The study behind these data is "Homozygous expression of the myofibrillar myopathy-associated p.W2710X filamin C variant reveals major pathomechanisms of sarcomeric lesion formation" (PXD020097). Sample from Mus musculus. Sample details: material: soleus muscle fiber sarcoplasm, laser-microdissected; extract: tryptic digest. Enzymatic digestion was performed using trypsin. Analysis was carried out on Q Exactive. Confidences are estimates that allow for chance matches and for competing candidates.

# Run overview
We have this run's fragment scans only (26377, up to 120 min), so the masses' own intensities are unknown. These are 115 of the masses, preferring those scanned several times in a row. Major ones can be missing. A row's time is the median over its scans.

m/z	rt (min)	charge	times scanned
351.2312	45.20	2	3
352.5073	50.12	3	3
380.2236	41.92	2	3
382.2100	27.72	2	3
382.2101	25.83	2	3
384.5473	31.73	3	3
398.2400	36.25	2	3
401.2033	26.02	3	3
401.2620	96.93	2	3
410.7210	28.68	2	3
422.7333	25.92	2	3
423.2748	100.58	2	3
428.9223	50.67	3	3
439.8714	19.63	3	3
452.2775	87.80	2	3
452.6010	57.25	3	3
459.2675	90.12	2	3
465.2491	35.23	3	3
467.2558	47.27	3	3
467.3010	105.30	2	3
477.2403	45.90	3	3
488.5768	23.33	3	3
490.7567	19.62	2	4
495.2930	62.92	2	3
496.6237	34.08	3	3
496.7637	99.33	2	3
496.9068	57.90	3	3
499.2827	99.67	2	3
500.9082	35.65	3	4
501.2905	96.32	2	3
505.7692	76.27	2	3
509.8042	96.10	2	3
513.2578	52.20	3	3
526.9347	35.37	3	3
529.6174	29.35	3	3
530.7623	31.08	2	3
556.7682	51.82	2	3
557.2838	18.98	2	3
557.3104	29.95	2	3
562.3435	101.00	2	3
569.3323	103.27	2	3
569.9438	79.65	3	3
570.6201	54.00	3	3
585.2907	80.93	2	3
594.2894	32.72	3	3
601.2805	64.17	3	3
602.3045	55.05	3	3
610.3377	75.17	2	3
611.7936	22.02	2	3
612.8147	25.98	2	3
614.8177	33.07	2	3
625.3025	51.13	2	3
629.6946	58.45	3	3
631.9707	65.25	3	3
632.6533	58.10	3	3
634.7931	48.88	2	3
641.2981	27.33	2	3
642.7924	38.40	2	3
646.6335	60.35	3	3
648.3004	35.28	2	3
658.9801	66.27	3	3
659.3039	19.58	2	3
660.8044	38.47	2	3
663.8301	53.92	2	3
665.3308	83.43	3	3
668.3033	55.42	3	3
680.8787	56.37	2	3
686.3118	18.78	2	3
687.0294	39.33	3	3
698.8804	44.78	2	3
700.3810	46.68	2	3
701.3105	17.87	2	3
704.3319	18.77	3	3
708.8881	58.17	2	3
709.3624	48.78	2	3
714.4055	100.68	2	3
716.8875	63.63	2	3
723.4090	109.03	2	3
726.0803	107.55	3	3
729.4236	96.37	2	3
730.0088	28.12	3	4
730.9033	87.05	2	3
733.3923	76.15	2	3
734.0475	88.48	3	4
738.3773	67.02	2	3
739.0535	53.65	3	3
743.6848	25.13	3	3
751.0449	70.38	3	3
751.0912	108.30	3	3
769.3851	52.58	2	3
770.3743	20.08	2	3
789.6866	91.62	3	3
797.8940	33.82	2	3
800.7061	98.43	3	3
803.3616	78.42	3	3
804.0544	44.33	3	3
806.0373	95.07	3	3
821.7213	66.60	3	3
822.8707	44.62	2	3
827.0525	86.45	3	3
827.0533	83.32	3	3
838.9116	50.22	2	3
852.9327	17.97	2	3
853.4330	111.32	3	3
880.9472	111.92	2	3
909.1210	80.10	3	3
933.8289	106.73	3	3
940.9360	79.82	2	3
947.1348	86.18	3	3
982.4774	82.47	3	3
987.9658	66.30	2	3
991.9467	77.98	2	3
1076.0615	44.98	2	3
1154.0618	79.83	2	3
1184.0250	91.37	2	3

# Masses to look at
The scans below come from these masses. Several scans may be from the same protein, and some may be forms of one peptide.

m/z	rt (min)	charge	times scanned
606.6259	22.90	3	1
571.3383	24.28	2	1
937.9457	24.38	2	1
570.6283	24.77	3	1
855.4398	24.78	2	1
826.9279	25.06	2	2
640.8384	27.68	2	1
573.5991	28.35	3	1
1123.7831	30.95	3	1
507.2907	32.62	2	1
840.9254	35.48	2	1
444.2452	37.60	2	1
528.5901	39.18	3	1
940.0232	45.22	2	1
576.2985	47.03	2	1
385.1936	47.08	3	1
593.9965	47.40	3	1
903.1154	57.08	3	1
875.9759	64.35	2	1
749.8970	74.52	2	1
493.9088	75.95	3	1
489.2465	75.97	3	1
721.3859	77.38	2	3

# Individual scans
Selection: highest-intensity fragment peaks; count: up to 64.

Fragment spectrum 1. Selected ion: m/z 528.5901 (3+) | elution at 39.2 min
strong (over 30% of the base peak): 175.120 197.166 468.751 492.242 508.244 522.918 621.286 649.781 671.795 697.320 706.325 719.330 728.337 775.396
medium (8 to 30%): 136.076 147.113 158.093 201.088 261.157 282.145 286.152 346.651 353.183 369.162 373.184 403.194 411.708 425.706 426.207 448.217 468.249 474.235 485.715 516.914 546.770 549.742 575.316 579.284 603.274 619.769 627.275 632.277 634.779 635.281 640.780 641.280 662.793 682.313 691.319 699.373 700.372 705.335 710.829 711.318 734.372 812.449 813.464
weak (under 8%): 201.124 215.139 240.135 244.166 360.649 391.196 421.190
Top hit: KLAEQELIETSER + a calcium ion in place of two protons (+37.947 Da) (site open) [probable, 90%]
From: Myosin-7 (Myh7, Q91Z83) (or a close relative)
Peak annotations:
158.093  y1-NH3
175.120  y1
286.152  y2-H2O
360.649  b6-NH3^2
369.162  b6^2
373.184  y3-H2O
391.196  y3
425.706  b7^2
474.235  y4-H2O
492.242  y4
522.918  precursor-NH3^3
546.770  b9^2
603.274  y5-H2O
621.286  y5
627.275  y10-H2O^2
662.793  y11-H2O^2
671.795  y11^2
705.335  b12^2
719.330  y12-H2O^2
728.337  y12^2
734.372  y6

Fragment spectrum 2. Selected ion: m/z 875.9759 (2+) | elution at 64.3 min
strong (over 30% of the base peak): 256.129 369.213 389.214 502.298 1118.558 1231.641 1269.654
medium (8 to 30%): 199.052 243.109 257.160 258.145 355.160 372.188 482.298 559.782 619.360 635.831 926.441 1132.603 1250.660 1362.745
Top hit: [+27.9949]-VQLLHSQNTSLINQK [uncertain, 40%]
From: Myosin-7 (Myh7, Q91Z83) (or a close relative), if the peptide is right
Peak annotations:
243.109  internal QN
256.129  b2
257.160  y2-H2O
258.145  y2-NH3
369.213  b3
372.188  y3-NH3
389.214  y3
482.298  b4
502.298  y4
559.782  b10-H2O^2
619.360  b5
1118.558  b10-H2O
1132.603  y10
1231.641  b11-H2O
1269.654  y11
1362.745  b12

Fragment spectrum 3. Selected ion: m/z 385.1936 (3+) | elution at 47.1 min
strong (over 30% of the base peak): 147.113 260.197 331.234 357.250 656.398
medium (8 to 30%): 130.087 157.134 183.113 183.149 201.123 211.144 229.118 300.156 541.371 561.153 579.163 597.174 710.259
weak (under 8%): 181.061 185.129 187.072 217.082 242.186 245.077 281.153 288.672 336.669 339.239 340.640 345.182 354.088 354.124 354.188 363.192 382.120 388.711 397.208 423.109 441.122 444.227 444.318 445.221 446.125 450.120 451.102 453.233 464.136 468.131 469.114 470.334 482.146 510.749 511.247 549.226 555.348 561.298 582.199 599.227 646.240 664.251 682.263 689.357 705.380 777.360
Top hit: LDEAEQLALK with an aluminium ion in place of three protons (+23.958 Da); the site is not settled [uncertain, 45%]; LDEAEQIALK with an aluminium ion in place of three protons (+23.958 Da); the site is not settled [uncertain, 45%]
From: Myosin-7 (Myh7, Q91Z83) (or a close relative)
Peak annotations (first sequence):
130.087  y1-NH3
147.113  y1
201.123  a2
229.118  b2
242.186  y2-H2O
260.197  y2
331.234  y3
354.088  internal EAE[+23.9581]
354.188  y6-H2O^2
363.192  y6^2
444.318  y4
469.114  internal DEAE[+23.9581]
482.146  internal EAE[+23.9581]Q
555.348  y5-NH3
582.199  b5
682.263  a6
710.259  b6

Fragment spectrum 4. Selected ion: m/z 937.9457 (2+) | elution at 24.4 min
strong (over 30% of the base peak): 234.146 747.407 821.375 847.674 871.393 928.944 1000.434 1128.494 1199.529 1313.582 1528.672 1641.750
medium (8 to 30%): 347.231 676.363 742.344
Top hit: [+57.0215]-RQAEEAEEQANTNLSK [uncertain, 55%]; RQAEE[+57.0215]AEEQANTNLSK [outside chance, 5%]; RQAE[+57.0215]EAEEQANTNLSK [outside chance, 5%]
From: Myosin-7 (Myh7, Q91Z83) (or a close relative), if the peptide is right
Peak annotations (first sequence):
234.146  y2
347.231  y3
676.363  y6
742.344  b6
747.407  y7
821.375  b14^2
871.393  b7
928.944  precursor-H2O^2
1000.434  b8
1128.494  b9
1199.529  b10
1313.582  b11
1528.672  b13
1641.750  b14

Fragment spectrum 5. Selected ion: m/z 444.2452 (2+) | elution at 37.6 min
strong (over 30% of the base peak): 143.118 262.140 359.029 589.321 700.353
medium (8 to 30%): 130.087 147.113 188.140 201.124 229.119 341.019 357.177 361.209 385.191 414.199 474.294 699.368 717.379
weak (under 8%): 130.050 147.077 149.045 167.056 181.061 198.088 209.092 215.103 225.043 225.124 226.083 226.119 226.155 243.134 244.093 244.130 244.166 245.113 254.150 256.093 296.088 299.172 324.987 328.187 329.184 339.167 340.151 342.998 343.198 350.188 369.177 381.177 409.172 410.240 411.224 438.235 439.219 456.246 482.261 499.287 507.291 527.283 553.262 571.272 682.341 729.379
Top hit: [+57.0215]-LQDLVDK [probable, 90%]
From: Myosin-7 (Myh7, Q91Z83) (or a close relative)
Peak annotations:
130.087  y1-NH3
143.118  a1
147.113  y1
201.124  internal DL-CO
215.103  internal VD
229.119  internal DL
244.093  internal QD
244.130  y2-H2O
245.113  y2-NH3
262.140  y2
299.172  b2
328.187  internal DLV
343.198  y3-H2O
350.188  y6-H2O^2
357.177  internal QDL
361.209  y3
414.199  b3
456.246  internal QDLV
474.294  y4
499.287  a4
527.283  b4
589.321  y5
699.368  y6-H2O
700.353  y6-NH3
717.379  y6

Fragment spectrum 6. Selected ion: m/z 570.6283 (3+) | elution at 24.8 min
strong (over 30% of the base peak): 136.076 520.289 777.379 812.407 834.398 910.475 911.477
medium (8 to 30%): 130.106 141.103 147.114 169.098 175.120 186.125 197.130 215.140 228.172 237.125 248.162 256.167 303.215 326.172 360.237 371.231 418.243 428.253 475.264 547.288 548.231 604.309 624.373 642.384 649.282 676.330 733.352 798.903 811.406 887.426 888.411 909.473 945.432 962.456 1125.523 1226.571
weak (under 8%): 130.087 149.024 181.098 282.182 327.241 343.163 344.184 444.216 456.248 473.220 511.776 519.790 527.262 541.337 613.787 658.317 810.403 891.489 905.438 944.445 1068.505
Top hit: [+57.0215]-IKELTYQTEEDRK [uncertain, 45%]; IK[+57.0215]ELTYQTEEDRK [outside chance, 25%]
From: Myosin-7 (Myh7, Q91Z83), if the peptide is right
Peak annotations (first sequence):
130.087  y1-NH3
136.076  Imm-Y
141.103  b2-H2O^2
147.114  y1
282.182  b2-NH3
303.215  y2
326.172  internal ELT-H2O
344.184  internal ELT
371.231  internal KEL
418.243  y3
428.253  b3
444.216  y7-H2O^2
541.337  b4
547.288  y4
624.373  b5-H2O
642.384  b5
658.317  y5-H2O
676.330  y5
777.379  y6
887.426  y7-H2O
888.411  y7-NH3
905.438  y7
1068.505  y8

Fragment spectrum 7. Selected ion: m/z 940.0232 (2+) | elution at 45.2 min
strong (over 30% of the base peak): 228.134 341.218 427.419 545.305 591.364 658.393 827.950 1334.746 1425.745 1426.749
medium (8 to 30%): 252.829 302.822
Top hit: VQLLHSQNTSLINQK[+27.9949]K [uncertain, 40%]
From: Myosin-7 (Myh7, Q91Z83) (or a close relative), if the peptide is right
Peak annotations:
228.134  b2
341.218  b3
545.305  y4
591.364  b5
658.393  y5
1334.746  b12
1425.745  y12
1426.749  y12+i

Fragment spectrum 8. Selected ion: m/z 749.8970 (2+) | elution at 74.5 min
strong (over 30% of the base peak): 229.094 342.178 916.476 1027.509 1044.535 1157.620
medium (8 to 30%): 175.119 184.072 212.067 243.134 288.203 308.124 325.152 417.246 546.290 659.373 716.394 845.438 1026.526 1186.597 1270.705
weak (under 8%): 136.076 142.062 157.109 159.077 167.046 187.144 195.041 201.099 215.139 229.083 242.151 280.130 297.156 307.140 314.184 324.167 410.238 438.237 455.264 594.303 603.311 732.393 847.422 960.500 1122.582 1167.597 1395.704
Top hit: NNLLQAE[+57.0215]LEELR [uncertain, 40%]; NNLLQAELE[+57.0215]ELR [outside chance, 35%]
From: Myosin-7 (Myh7, Q91Z83) (or a close relative), if the peptide is right
Peak annotations (first sequence):
157.109  y1-H2O
175.119  y1
201.099  a2
212.067  b2-NH3
215.139  internal LE-CO
229.094  b2
242.151  internal LQ
243.134  internal LE
288.203  y2
314.184  a3
324.167  b3-H2O
325.152  b3-NH3
342.178  b3
417.246  y3
438.237  b4-NH3
455.264  b4
546.290  y4
659.373  y5
845.438  y6
916.476  y7
1026.526  y8-H2O
1027.509  y8-NH3
1044.535  y8
1157.620  y9
1270.705  y10

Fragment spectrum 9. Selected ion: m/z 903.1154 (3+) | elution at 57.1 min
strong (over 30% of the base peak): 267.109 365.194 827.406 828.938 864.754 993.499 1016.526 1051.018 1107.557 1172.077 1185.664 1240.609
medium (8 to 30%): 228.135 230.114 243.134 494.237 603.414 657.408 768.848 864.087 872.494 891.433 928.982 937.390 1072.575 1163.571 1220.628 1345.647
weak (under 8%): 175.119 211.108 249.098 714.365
Top hit: VQHELDEAEERADIAESQVNK[+27.9949]LR [favoured, 75%]
From: Myosin-7 (Myh7, Q91Z83) (or a close relative), if the peptide is right
Peak annotations:
175.119  y1
211.108  b2-NH3
228.135  b2
243.134  internal EL
249.098  internal HE-H2O
267.109  internal HE
365.194  b3
494.237  b4
657.408  y5
827.406  y21^3
828.938  y14^2
872.494  y7
928.982  y16^2
993.499  y17^2
1051.018  y18^2
1072.575  y9
1107.557  y19^2
1163.571  y20-NH3^2
1172.077  y20^2
1185.664  y10
1240.609  y21^2

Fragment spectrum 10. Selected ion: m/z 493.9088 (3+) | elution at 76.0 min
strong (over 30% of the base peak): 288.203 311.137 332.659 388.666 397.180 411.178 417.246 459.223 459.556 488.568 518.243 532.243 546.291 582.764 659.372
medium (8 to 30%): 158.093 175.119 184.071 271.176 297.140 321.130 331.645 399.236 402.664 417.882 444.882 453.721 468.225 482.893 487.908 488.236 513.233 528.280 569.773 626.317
Top hit: NNLLQAELEELR, carrying a calcium ion in place of two protons (+37.947 Da) at an undetermined site [probable, 90%]
From: Myosin-7 (Myh7, Q91Z83) (or a close relative)
Peak annotations:
158.093  y1-NH3
175.119  y1
271.176  y2-NH3
288.203  y2
399.236  y3-H2O
417.246  y3
417.882  y10^3
487.908  precursor-H2O^3
488.236  precursor-NH3^3
513.233  y8^2
528.280  y4-H2O
546.291  y4
569.773  y9^2
626.317  y10^2
659.372  y5

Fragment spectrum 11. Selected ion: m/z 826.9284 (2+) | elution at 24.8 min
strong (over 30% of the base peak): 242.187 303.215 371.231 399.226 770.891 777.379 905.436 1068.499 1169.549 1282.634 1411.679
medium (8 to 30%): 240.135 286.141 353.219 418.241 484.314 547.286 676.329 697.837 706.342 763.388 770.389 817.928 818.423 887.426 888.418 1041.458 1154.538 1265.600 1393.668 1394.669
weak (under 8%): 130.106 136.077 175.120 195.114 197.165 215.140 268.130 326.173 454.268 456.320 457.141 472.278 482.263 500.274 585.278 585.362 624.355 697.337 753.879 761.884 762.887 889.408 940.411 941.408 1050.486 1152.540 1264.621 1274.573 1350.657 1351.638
Top hit: IKELTYQTEEDRK [secure, 99%]
From: Myosin-7 (Myh7, Q91Z83)
Peak annotations:
136.077  Imm-Y
215.140  internal LT
242.187  b2
303.215  y2
353.219  b3-H2O
371.231  b3
418.241  y3
456.320  a4
472.278  internal KELT
484.314  b4
547.286  y4
585.278  y9^2
585.362  b5
676.329  y5
697.337  y11-H2O^2
706.342  y11^2
753.879  b12^2
761.884  y12-NH3^2
770.389  y12^2
770.891  y12^2+i
777.379  y6
817.928  precursor-H2O^2
818.423  precursor-NH3^2
887.426  y7-H2O
888.418  y7-NH3
905.436  y7
1050.486  y8-H2O
1068.499  y8
1169.549  y9
1264.621  y10-H2O
1265.600  y10-NH3
1282.634  y10
1350.657  b11
1393.668  y11-H2O
1411.679  y11

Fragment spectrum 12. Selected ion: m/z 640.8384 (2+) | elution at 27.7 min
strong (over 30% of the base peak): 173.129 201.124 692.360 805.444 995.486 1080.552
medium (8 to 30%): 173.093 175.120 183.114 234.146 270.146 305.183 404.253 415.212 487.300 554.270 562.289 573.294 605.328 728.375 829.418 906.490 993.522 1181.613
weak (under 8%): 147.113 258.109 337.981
Top hit: VTSSTISSNVASK [secure, 99%]
From: Keratin, type II cytoskeletal 2 epidermal (KRT2, P35908, Homo sapiens) (or a close relative), a common contaminant
Peak annotations:
147.113  y1
173.129  a2
183.114  b2-H2O
201.124  b2
234.146  y2
270.146  b3-H2O
305.183  y3
404.253  y4
605.328  y6
692.360  y7
805.444  y8
906.490  y9
993.522  y10
1080.552  y11
1181.613  y12

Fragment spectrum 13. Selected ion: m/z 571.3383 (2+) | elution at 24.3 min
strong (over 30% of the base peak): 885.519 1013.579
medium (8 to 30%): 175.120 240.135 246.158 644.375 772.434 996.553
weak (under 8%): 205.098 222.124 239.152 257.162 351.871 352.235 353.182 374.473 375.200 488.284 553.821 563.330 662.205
Top hit: KQIQK[+27.9949]LEAR [uncertain, 45%]; KQLQK[+27.9949]LEAR [uncertain, 45%]
From: Myosin-7 (Myh7, Q91Z83) (or a close relative)
Peak annotations (first sequence):
175.120  y1
239.152  b2-H2O
240.135  b2-NH3
246.158  y2
257.162  b2
352.235  b3-H2O
375.200  y3
488.284  y4
644.375  y5
772.434  y6
885.519  y7
996.553  y8-NH3
1013.579  y8

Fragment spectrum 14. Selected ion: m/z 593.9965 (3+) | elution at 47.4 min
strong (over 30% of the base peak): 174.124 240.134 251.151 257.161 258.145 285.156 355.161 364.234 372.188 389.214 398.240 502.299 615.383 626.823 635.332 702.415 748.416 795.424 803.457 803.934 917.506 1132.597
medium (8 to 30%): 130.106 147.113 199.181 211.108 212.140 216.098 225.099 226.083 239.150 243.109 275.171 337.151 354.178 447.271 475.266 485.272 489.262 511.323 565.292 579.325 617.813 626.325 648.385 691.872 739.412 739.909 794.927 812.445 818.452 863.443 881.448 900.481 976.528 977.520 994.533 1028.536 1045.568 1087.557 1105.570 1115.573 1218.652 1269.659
Top hit: [+57.0215]-VQLLHSQNTSLINQK [probable, 85%]
From: Myosin-7 (Myh7, Q91Z83) (or a close relative)
Peak annotations:
147.113  y1
216.098  internal SQ
225.099  internal HS
243.109  internal QN
251.151  internal LH
257.161  a2
258.145  y2-NH3
275.171  y2
285.156  b2
364.234  internal LLH
372.188  y3-NH3
389.214  y3
398.240  b3
485.272  y4-NH3
489.262  b8^2
502.299  y4
511.323  b4
615.383  y5
626.325  y11-H2O^2
626.823  y11-NH3^2
635.332  y11^2
648.385  b5
691.872  y12^2
702.415  y6
739.412  y13-H2O^2
739.909  y13-NH3^2
748.416  y13^2
803.457  y7
803.934  y14-NH3^2
812.445  y14^2
900.481  y8-NH3
917.506  y8
977.520  b8
1028.536  y9-NH3
1045.568  y9
1115.573  y10-NH3
1132.597  y10
1269.659  y11

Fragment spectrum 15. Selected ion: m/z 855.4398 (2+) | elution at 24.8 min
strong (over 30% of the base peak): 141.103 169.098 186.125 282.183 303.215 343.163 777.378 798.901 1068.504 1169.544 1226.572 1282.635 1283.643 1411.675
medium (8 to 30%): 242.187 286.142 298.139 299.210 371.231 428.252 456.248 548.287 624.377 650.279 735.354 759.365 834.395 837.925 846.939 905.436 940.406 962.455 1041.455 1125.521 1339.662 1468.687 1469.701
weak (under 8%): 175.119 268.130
Compared with scan 11, the neutral mass is about 57.02 Da heavier. Shared peaks include scan 11's y2, y6, y7, y8, y9, y10 and y11. Moved by the same mass, divided by the ion's charge: scan 11's b2 to 299.210, b3 to 428.252, y12^2 to 798.901.
Top hit: IK[+57.0215]ELTYQTEEDRK [favoured, 65%]; [+57.0215]-IKELTYQTEEDRK [outside chance, 10%]
From: Myosin-7 (Myh7, Q91Z83), if the peptide is right
Peak annotations (first sequence):
282.183  b2-NH3
299.210  b2
303.215  y2
428.252  b3
624.377  b5-H2O
759.365  y6-H2O
777.378  y6
798.901  y12^2
905.436  y7
1068.504  y8
1169.544  y9
1282.635  y10
1283.643  y10+i
1411.675  y11

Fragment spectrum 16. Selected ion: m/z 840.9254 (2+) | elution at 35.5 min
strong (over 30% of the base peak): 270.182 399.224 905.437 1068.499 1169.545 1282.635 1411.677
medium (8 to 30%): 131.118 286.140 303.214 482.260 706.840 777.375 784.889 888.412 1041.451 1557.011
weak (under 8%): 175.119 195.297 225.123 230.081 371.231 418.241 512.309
Relative to scan 11, the neutral mass is about 27.99 Da heavier. Recurring here: scan 11's y2, y3, y6, y7, y8, y9, y10 and y11. Shifted by that mass: scan 11's b2 to 270.182, b3 to 399.224, b4 to 512.309.
Top hit: IK[+27.9949]ELTYQTEEDRK [favoured, 65%]; [+27.9949]-IKELTYQTEEDRK [outside chance, 25%]
From: Myosin-7 (Myh7, Q91Z83)
Peak annotations (first sequence):
270.182  b2
286.140  internal K[+27.9949]E
303.214  y2
371.231  a3
399.224  b3
418.241  y3
512.309  b4
777.375  y6
888.412  y7-NH3
905.437  y7
1068.499  y8
1169.545  y9
1282.635  y10
1411.677  y11

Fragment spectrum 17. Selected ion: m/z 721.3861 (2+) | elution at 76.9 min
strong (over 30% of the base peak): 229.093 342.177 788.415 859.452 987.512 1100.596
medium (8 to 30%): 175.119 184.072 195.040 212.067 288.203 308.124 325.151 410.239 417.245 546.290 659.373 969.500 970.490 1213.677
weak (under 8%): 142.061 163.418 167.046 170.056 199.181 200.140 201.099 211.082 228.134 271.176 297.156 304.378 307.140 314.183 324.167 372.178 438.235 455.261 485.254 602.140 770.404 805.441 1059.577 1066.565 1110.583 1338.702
Against scan 10, the neutral mass is about 37.95 Da lighter. Shared peaks include that scan's y1, y2, y3, y4 and y5.
Top hit: NNLLQAELEELR [secure, 99%]
From: Myosin-7 (Myh7, Q91Z83) (or a close relative)
Peak annotations:
175.119  y1
200.140  internal NL-CO
201.099  a2
211.082  b2-H2O
212.067  b2-NH3
228.134  internal NL
229.093  b2
271.176  y2-NH3
288.203  y2
314.183  a3
324.167  b3-H2O
325.151  b3-NH3
342.177  b3
372.178  internal ELE
417.245  y3
438.235  b4-NH3
455.261  b4
485.254  y8-H2O^2
546.290  y4
659.373  y5
770.404  y6-H2O
788.415  y6
859.452  y7
969.500  y8-H2O
970.490  y8-NH3
987.512  y8
1100.596  y9
1213.677  y10

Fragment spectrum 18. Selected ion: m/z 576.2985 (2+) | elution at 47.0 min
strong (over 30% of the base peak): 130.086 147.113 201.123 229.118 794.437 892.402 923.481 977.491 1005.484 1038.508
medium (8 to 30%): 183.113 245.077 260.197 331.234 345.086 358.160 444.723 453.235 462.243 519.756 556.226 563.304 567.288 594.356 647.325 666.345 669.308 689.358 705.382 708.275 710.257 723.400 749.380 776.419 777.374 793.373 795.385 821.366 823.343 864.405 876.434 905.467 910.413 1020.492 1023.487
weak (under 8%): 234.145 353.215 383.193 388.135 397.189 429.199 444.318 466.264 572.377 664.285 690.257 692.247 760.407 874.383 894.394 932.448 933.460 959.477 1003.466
Top hit: LDEAEQLALK with a sodium ion in place of a proton (+21.982 Da); the site is not settled [uncertain, 45%]; LDEAEQIALK, carrying a sodium ion in place of a proton (+21.982 Da) at an undetermined site [uncertain, 45%]
From: Myosin-7 (Myh7, Q91Z83) (or a close relative)
Peak annotations (first sequence):
130.086  y1-NH3
147.113  y1
201.123  a2
229.118  b2
245.077  internal DE
260.197  y2
331.234  y3
358.160  b3
429.199  b4
444.318  y4
453.235  y8-H2O^2
462.243  y8^2
519.756  y9^2
567.288  precursor-H2O^2
572.377  y5
708.275  b6
723.400  y6
793.373  a7
794.437  y7
821.366  b7
864.405  a8
892.402  b8
905.467  y8-H2O
923.481  y8
977.491  a9
1005.484  b9
1020.492  y9-H2O
1038.508  y9

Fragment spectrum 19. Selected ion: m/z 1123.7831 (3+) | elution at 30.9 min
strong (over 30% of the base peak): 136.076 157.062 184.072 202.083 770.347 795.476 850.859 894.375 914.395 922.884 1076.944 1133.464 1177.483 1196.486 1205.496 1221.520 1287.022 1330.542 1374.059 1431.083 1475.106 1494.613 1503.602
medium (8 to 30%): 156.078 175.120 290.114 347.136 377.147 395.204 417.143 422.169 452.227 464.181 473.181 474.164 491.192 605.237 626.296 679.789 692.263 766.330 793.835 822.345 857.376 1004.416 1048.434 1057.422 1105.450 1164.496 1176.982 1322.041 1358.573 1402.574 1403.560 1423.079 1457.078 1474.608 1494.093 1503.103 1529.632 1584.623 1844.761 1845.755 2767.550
Top hit: none found

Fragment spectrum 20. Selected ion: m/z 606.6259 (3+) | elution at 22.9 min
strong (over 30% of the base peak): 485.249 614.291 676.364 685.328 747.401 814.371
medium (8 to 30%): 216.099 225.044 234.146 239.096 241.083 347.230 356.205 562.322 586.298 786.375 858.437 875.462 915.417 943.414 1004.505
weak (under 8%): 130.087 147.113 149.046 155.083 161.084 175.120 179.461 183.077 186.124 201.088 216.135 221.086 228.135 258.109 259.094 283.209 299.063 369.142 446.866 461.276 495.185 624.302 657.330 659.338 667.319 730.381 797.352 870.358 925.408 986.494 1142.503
Top hit: RQAEEAEEQANTNLSK [secure, 99%]
From: Myosin-7 (Myh7, Q91Z83) (or a close relative)
Peak annotations:
130.087  y1-NH3
147.113  y1
183.077  internal AE-H2O
201.088  internal AE
216.099  internal NT
216.135  y2-H2O
228.135  internal NL
234.146  y2
241.083  internal EE-H2O
258.109  internal EQ
259.094  internal EE
347.230  y3
356.205  b3
461.276  y4
485.249  b4
562.322  y5
586.298  a5
614.291  b5
657.330  a6
659.338  y6-NH3
667.319  y12^2
676.364  y6
685.328  b6
730.381  y7-NH3
747.401  y7
786.375  a7
797.352  b7-NH3
814.371  b7
858.437  y8-NH3
875.462  y8
915.417  a8
925.408  b8-H2O
943.414  b8
986.494  y9-H2O
1004.505  y9
1142.503  b10

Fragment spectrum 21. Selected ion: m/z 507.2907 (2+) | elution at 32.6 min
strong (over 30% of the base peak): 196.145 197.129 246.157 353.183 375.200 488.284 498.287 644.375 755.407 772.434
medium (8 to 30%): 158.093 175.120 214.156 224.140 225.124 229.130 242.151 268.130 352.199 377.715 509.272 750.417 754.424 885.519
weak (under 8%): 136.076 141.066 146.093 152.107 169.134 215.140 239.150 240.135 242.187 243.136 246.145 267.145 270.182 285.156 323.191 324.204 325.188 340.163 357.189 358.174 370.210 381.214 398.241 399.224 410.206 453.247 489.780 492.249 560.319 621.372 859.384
Top hit: QIQK[+27.9949]LEAR [uncertain, 45%]; QLQK[+27.9949]LEAR [uncertain, 45%]
From: Myosin-7 (Myh7, Q91Z83) (or a close relative)
Peak annotations (first sequence):
158.093  y1-NH3
175.120  y1
214.156  a2
215.140  internal LE-CO
224.140  b2-H2O
225.124  b2-NH3
229.130  y2-NH3
242.151  b2
242.187  internal K[+27.9949]L-CO
243.136  internal LE
246.157  y2
270.182  internal K[+27.9949]L
285.156  internal QK[+27.9949]
352.199  b3-H2O
353.183  b3-NH3
357.189  y3-H2O
358.174  y3-NH3
370.210  b3
375.200  y3
377.715  y6-H2O^2
381.214  internal K[+27.9949]LE-H2O
398.241  internal IQK[+27.9949]
399.224  internal K[+27.9949]LE
488.284  y4
498.287  precursor-H2O^2
509.272  b4-NH3
621.372  b5-H2O
644.375  y5
750.417  b6-H2O
754.424  y6-H2O
755.407  y6-NH3
772.434  y6
885.519  y7

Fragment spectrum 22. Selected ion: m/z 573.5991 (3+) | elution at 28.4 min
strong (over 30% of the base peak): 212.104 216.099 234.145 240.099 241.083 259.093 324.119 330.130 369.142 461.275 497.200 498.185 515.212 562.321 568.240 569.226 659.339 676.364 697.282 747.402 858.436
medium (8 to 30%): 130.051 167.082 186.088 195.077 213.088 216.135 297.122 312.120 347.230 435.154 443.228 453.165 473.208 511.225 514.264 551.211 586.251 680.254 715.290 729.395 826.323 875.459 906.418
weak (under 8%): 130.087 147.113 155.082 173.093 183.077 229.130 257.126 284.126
Compared with scan 20, this peptide measures about 99.08 Da lighter. Recurring here: scan 20's y1, y2, y3, y4, y5, y6, y7 and y8. Moved by the same mass: that scan's b3 to 257.126 (b2 here), b5 to 515.212 (b4 here), b6 to 586.251 (b5 here), b7 to 715.290 (b6 here).
Top hit: [+57.0215]-QAEEAEEQANTNLSK [uncertain, 50%]
From: Myosin-7 (Myh7, Q91Z83) (or a close relative), if the peptide is right
Peak annotations:
130.087  y1-NH3
147.113  y1
186.088  b1
216.099  internal NT
216.135  y2-H2O
229.130  a2
234.145  y2
240.099  b2-NH3
241.083  internal EE-H2O
257.126  b2
259.093  internal EE
312.120  internal AEE-H2O
330.130  internal AEE
347.230  y3
369.142  b3-NH3
443.228  internal NTNL
461.275  y4
497.200  b4-H2O
498.185  b4-NH3
515.212  b4
562.321  y5
568.240  b5-H2O
569.226  b5-NH3
586.251  b5
659.339  y6-NH3
676.364  y6
697.282  b6-H2O
715.290  b6
729.395  y7-H2O
747.402  y7
826.323  b7-H2O
858.436  y8-NH3
875.459  y8

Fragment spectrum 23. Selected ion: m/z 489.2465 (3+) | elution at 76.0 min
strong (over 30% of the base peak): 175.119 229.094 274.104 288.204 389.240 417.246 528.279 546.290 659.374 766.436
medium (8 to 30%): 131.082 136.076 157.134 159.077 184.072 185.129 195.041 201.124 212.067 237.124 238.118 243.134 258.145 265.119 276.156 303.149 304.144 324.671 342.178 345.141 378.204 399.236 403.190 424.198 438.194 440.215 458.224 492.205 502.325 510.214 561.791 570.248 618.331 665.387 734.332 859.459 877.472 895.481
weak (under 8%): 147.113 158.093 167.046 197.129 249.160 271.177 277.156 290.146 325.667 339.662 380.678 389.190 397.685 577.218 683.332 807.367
Relative to scan 17, this peptide measures about 23.96 Da heavier. Shared peaks include that scan's b2, b3, y1, y2, y3, y4 and y5.
Top hit: NNLLQAELEELR plus an aluminium ion in place of three protons (+23.958 Da), site not determined [probable, 90%]
From: Myosin-7 (Myh7, Q91Z83) (or a close relative)
Peak annotations:
158.093  y1-NH3
175.119  y1
212.067  b2-NH3
229.094  b2
271.177  y2-NH3
288.204  y2
342.178  b3
397.685  y6-H2O^2
399.236  y3-H2O
417.246  y3
528.279  y4-H2O
546.290  y4
659.374  y5
807.367  b7

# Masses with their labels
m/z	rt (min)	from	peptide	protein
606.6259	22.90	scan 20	RQAEEAEEQANTNLSK	Myh7 (or a close relative)
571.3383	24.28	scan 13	KQIQK[+27.9949]LEAR (I or L uncertain)	Myh7 (or a close relative)
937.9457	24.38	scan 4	[+57.0215]-RQAEEAEEQANTNLSK (uncertain)	Myh7 (or a close relative), if the peptide is right
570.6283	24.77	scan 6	[+57.0215]-IKELTYQTEEDRK (only a guess)	Myh7, if the peptide is right
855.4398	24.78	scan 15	IK[+57.0215]ELTYQTEEDRK (uncertain)	Myh7, if the peptide is right
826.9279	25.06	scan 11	IKELTYQTEEDRK	Myh7
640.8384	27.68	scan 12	VTSSTISSNVASK	KRT2 of Homo sapiens (or a close relative), a contaminant
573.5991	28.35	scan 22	[+57.0215]-QAEEAEEQANTNLSK (uncertain)	Myh7 (or a close relative), if the peptide is right
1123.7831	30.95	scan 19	unknown	-
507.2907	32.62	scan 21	QIQK[+27.9949]LEAR (I or L uncertain)	Myh7 (or a close relative)
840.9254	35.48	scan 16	IK[+27.9949]ELTYQTEEDRK (site uncertain)	Myh7
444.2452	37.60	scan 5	[+57.0215]-LQDLVDK	Myh7 (or a close relative)
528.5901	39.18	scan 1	KLAEQELIETSER and a calcium ion in place of two protons (+37.947 Da), position not fixed by the fragments	Myh7 (or a close relative)
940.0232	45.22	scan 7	VQLLHSQNTSLINQK[+27.9949]K (only a guess)	Myh7 (or a close relative), if the peptide is right
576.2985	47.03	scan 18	LDEAEQLALK with a sodium ion in place of a proton (+21.982 Da); the site is not settled (I or L uncertain)	Myh7 (or a close relative)
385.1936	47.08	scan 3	LDEAEQLALK, carrying an aluminium ion in place of three protons (+23.958 Da) at an undetermined site (I or L uncertain)	Myh7 (or a close relative)
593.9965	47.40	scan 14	[+57.0215]-VQLLHSQNTSLINQK	Myh7 (or a close relative)
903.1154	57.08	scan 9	VQHELDEAEERADIAESQVNK[+27.9949]LR (uncertain)	Myh7 (or a close relative), if the peptide is right
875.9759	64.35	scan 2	[+27.9949]-VQLLHSQNTSLINQK (only a guess)	Myh7 (or a close relative), if the peptide is right
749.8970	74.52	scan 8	NNLLQAE[+57.0215]LEELR (only a guess)	Myh7 (or a close relative), if the peptide is right
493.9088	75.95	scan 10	NNLLQAELEELR, carrying a calcium ion in place of two protons (+37.947 Da) at an undetermined site	Myh7 (or a close relative)
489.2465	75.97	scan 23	NNLLQAELEELR with an aluminium ion in place of three protons (+23.958 Da) (unlocalised)	Myh7 (or a close relative)
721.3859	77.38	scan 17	NNLLQAELEELR	Myh7 (or a close relative)

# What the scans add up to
- Scans 1, 3, 5, 10, 11, 13, 14, 16, 17, 18, 20, 21 and 23: 9 peptides of Myosin-7 (Myh7, Q91Z83). These scans cover residues 1678-1689, 1700-1727, 1797-1806, 1810-1818, 1847-1859, 1864-1870 and 1880-1895 of its 1935 residues. 8 of the peptides could also come from a close relative. Scans 2, 4, 6, 7, 8, 9, 15 and 22 may belong here too.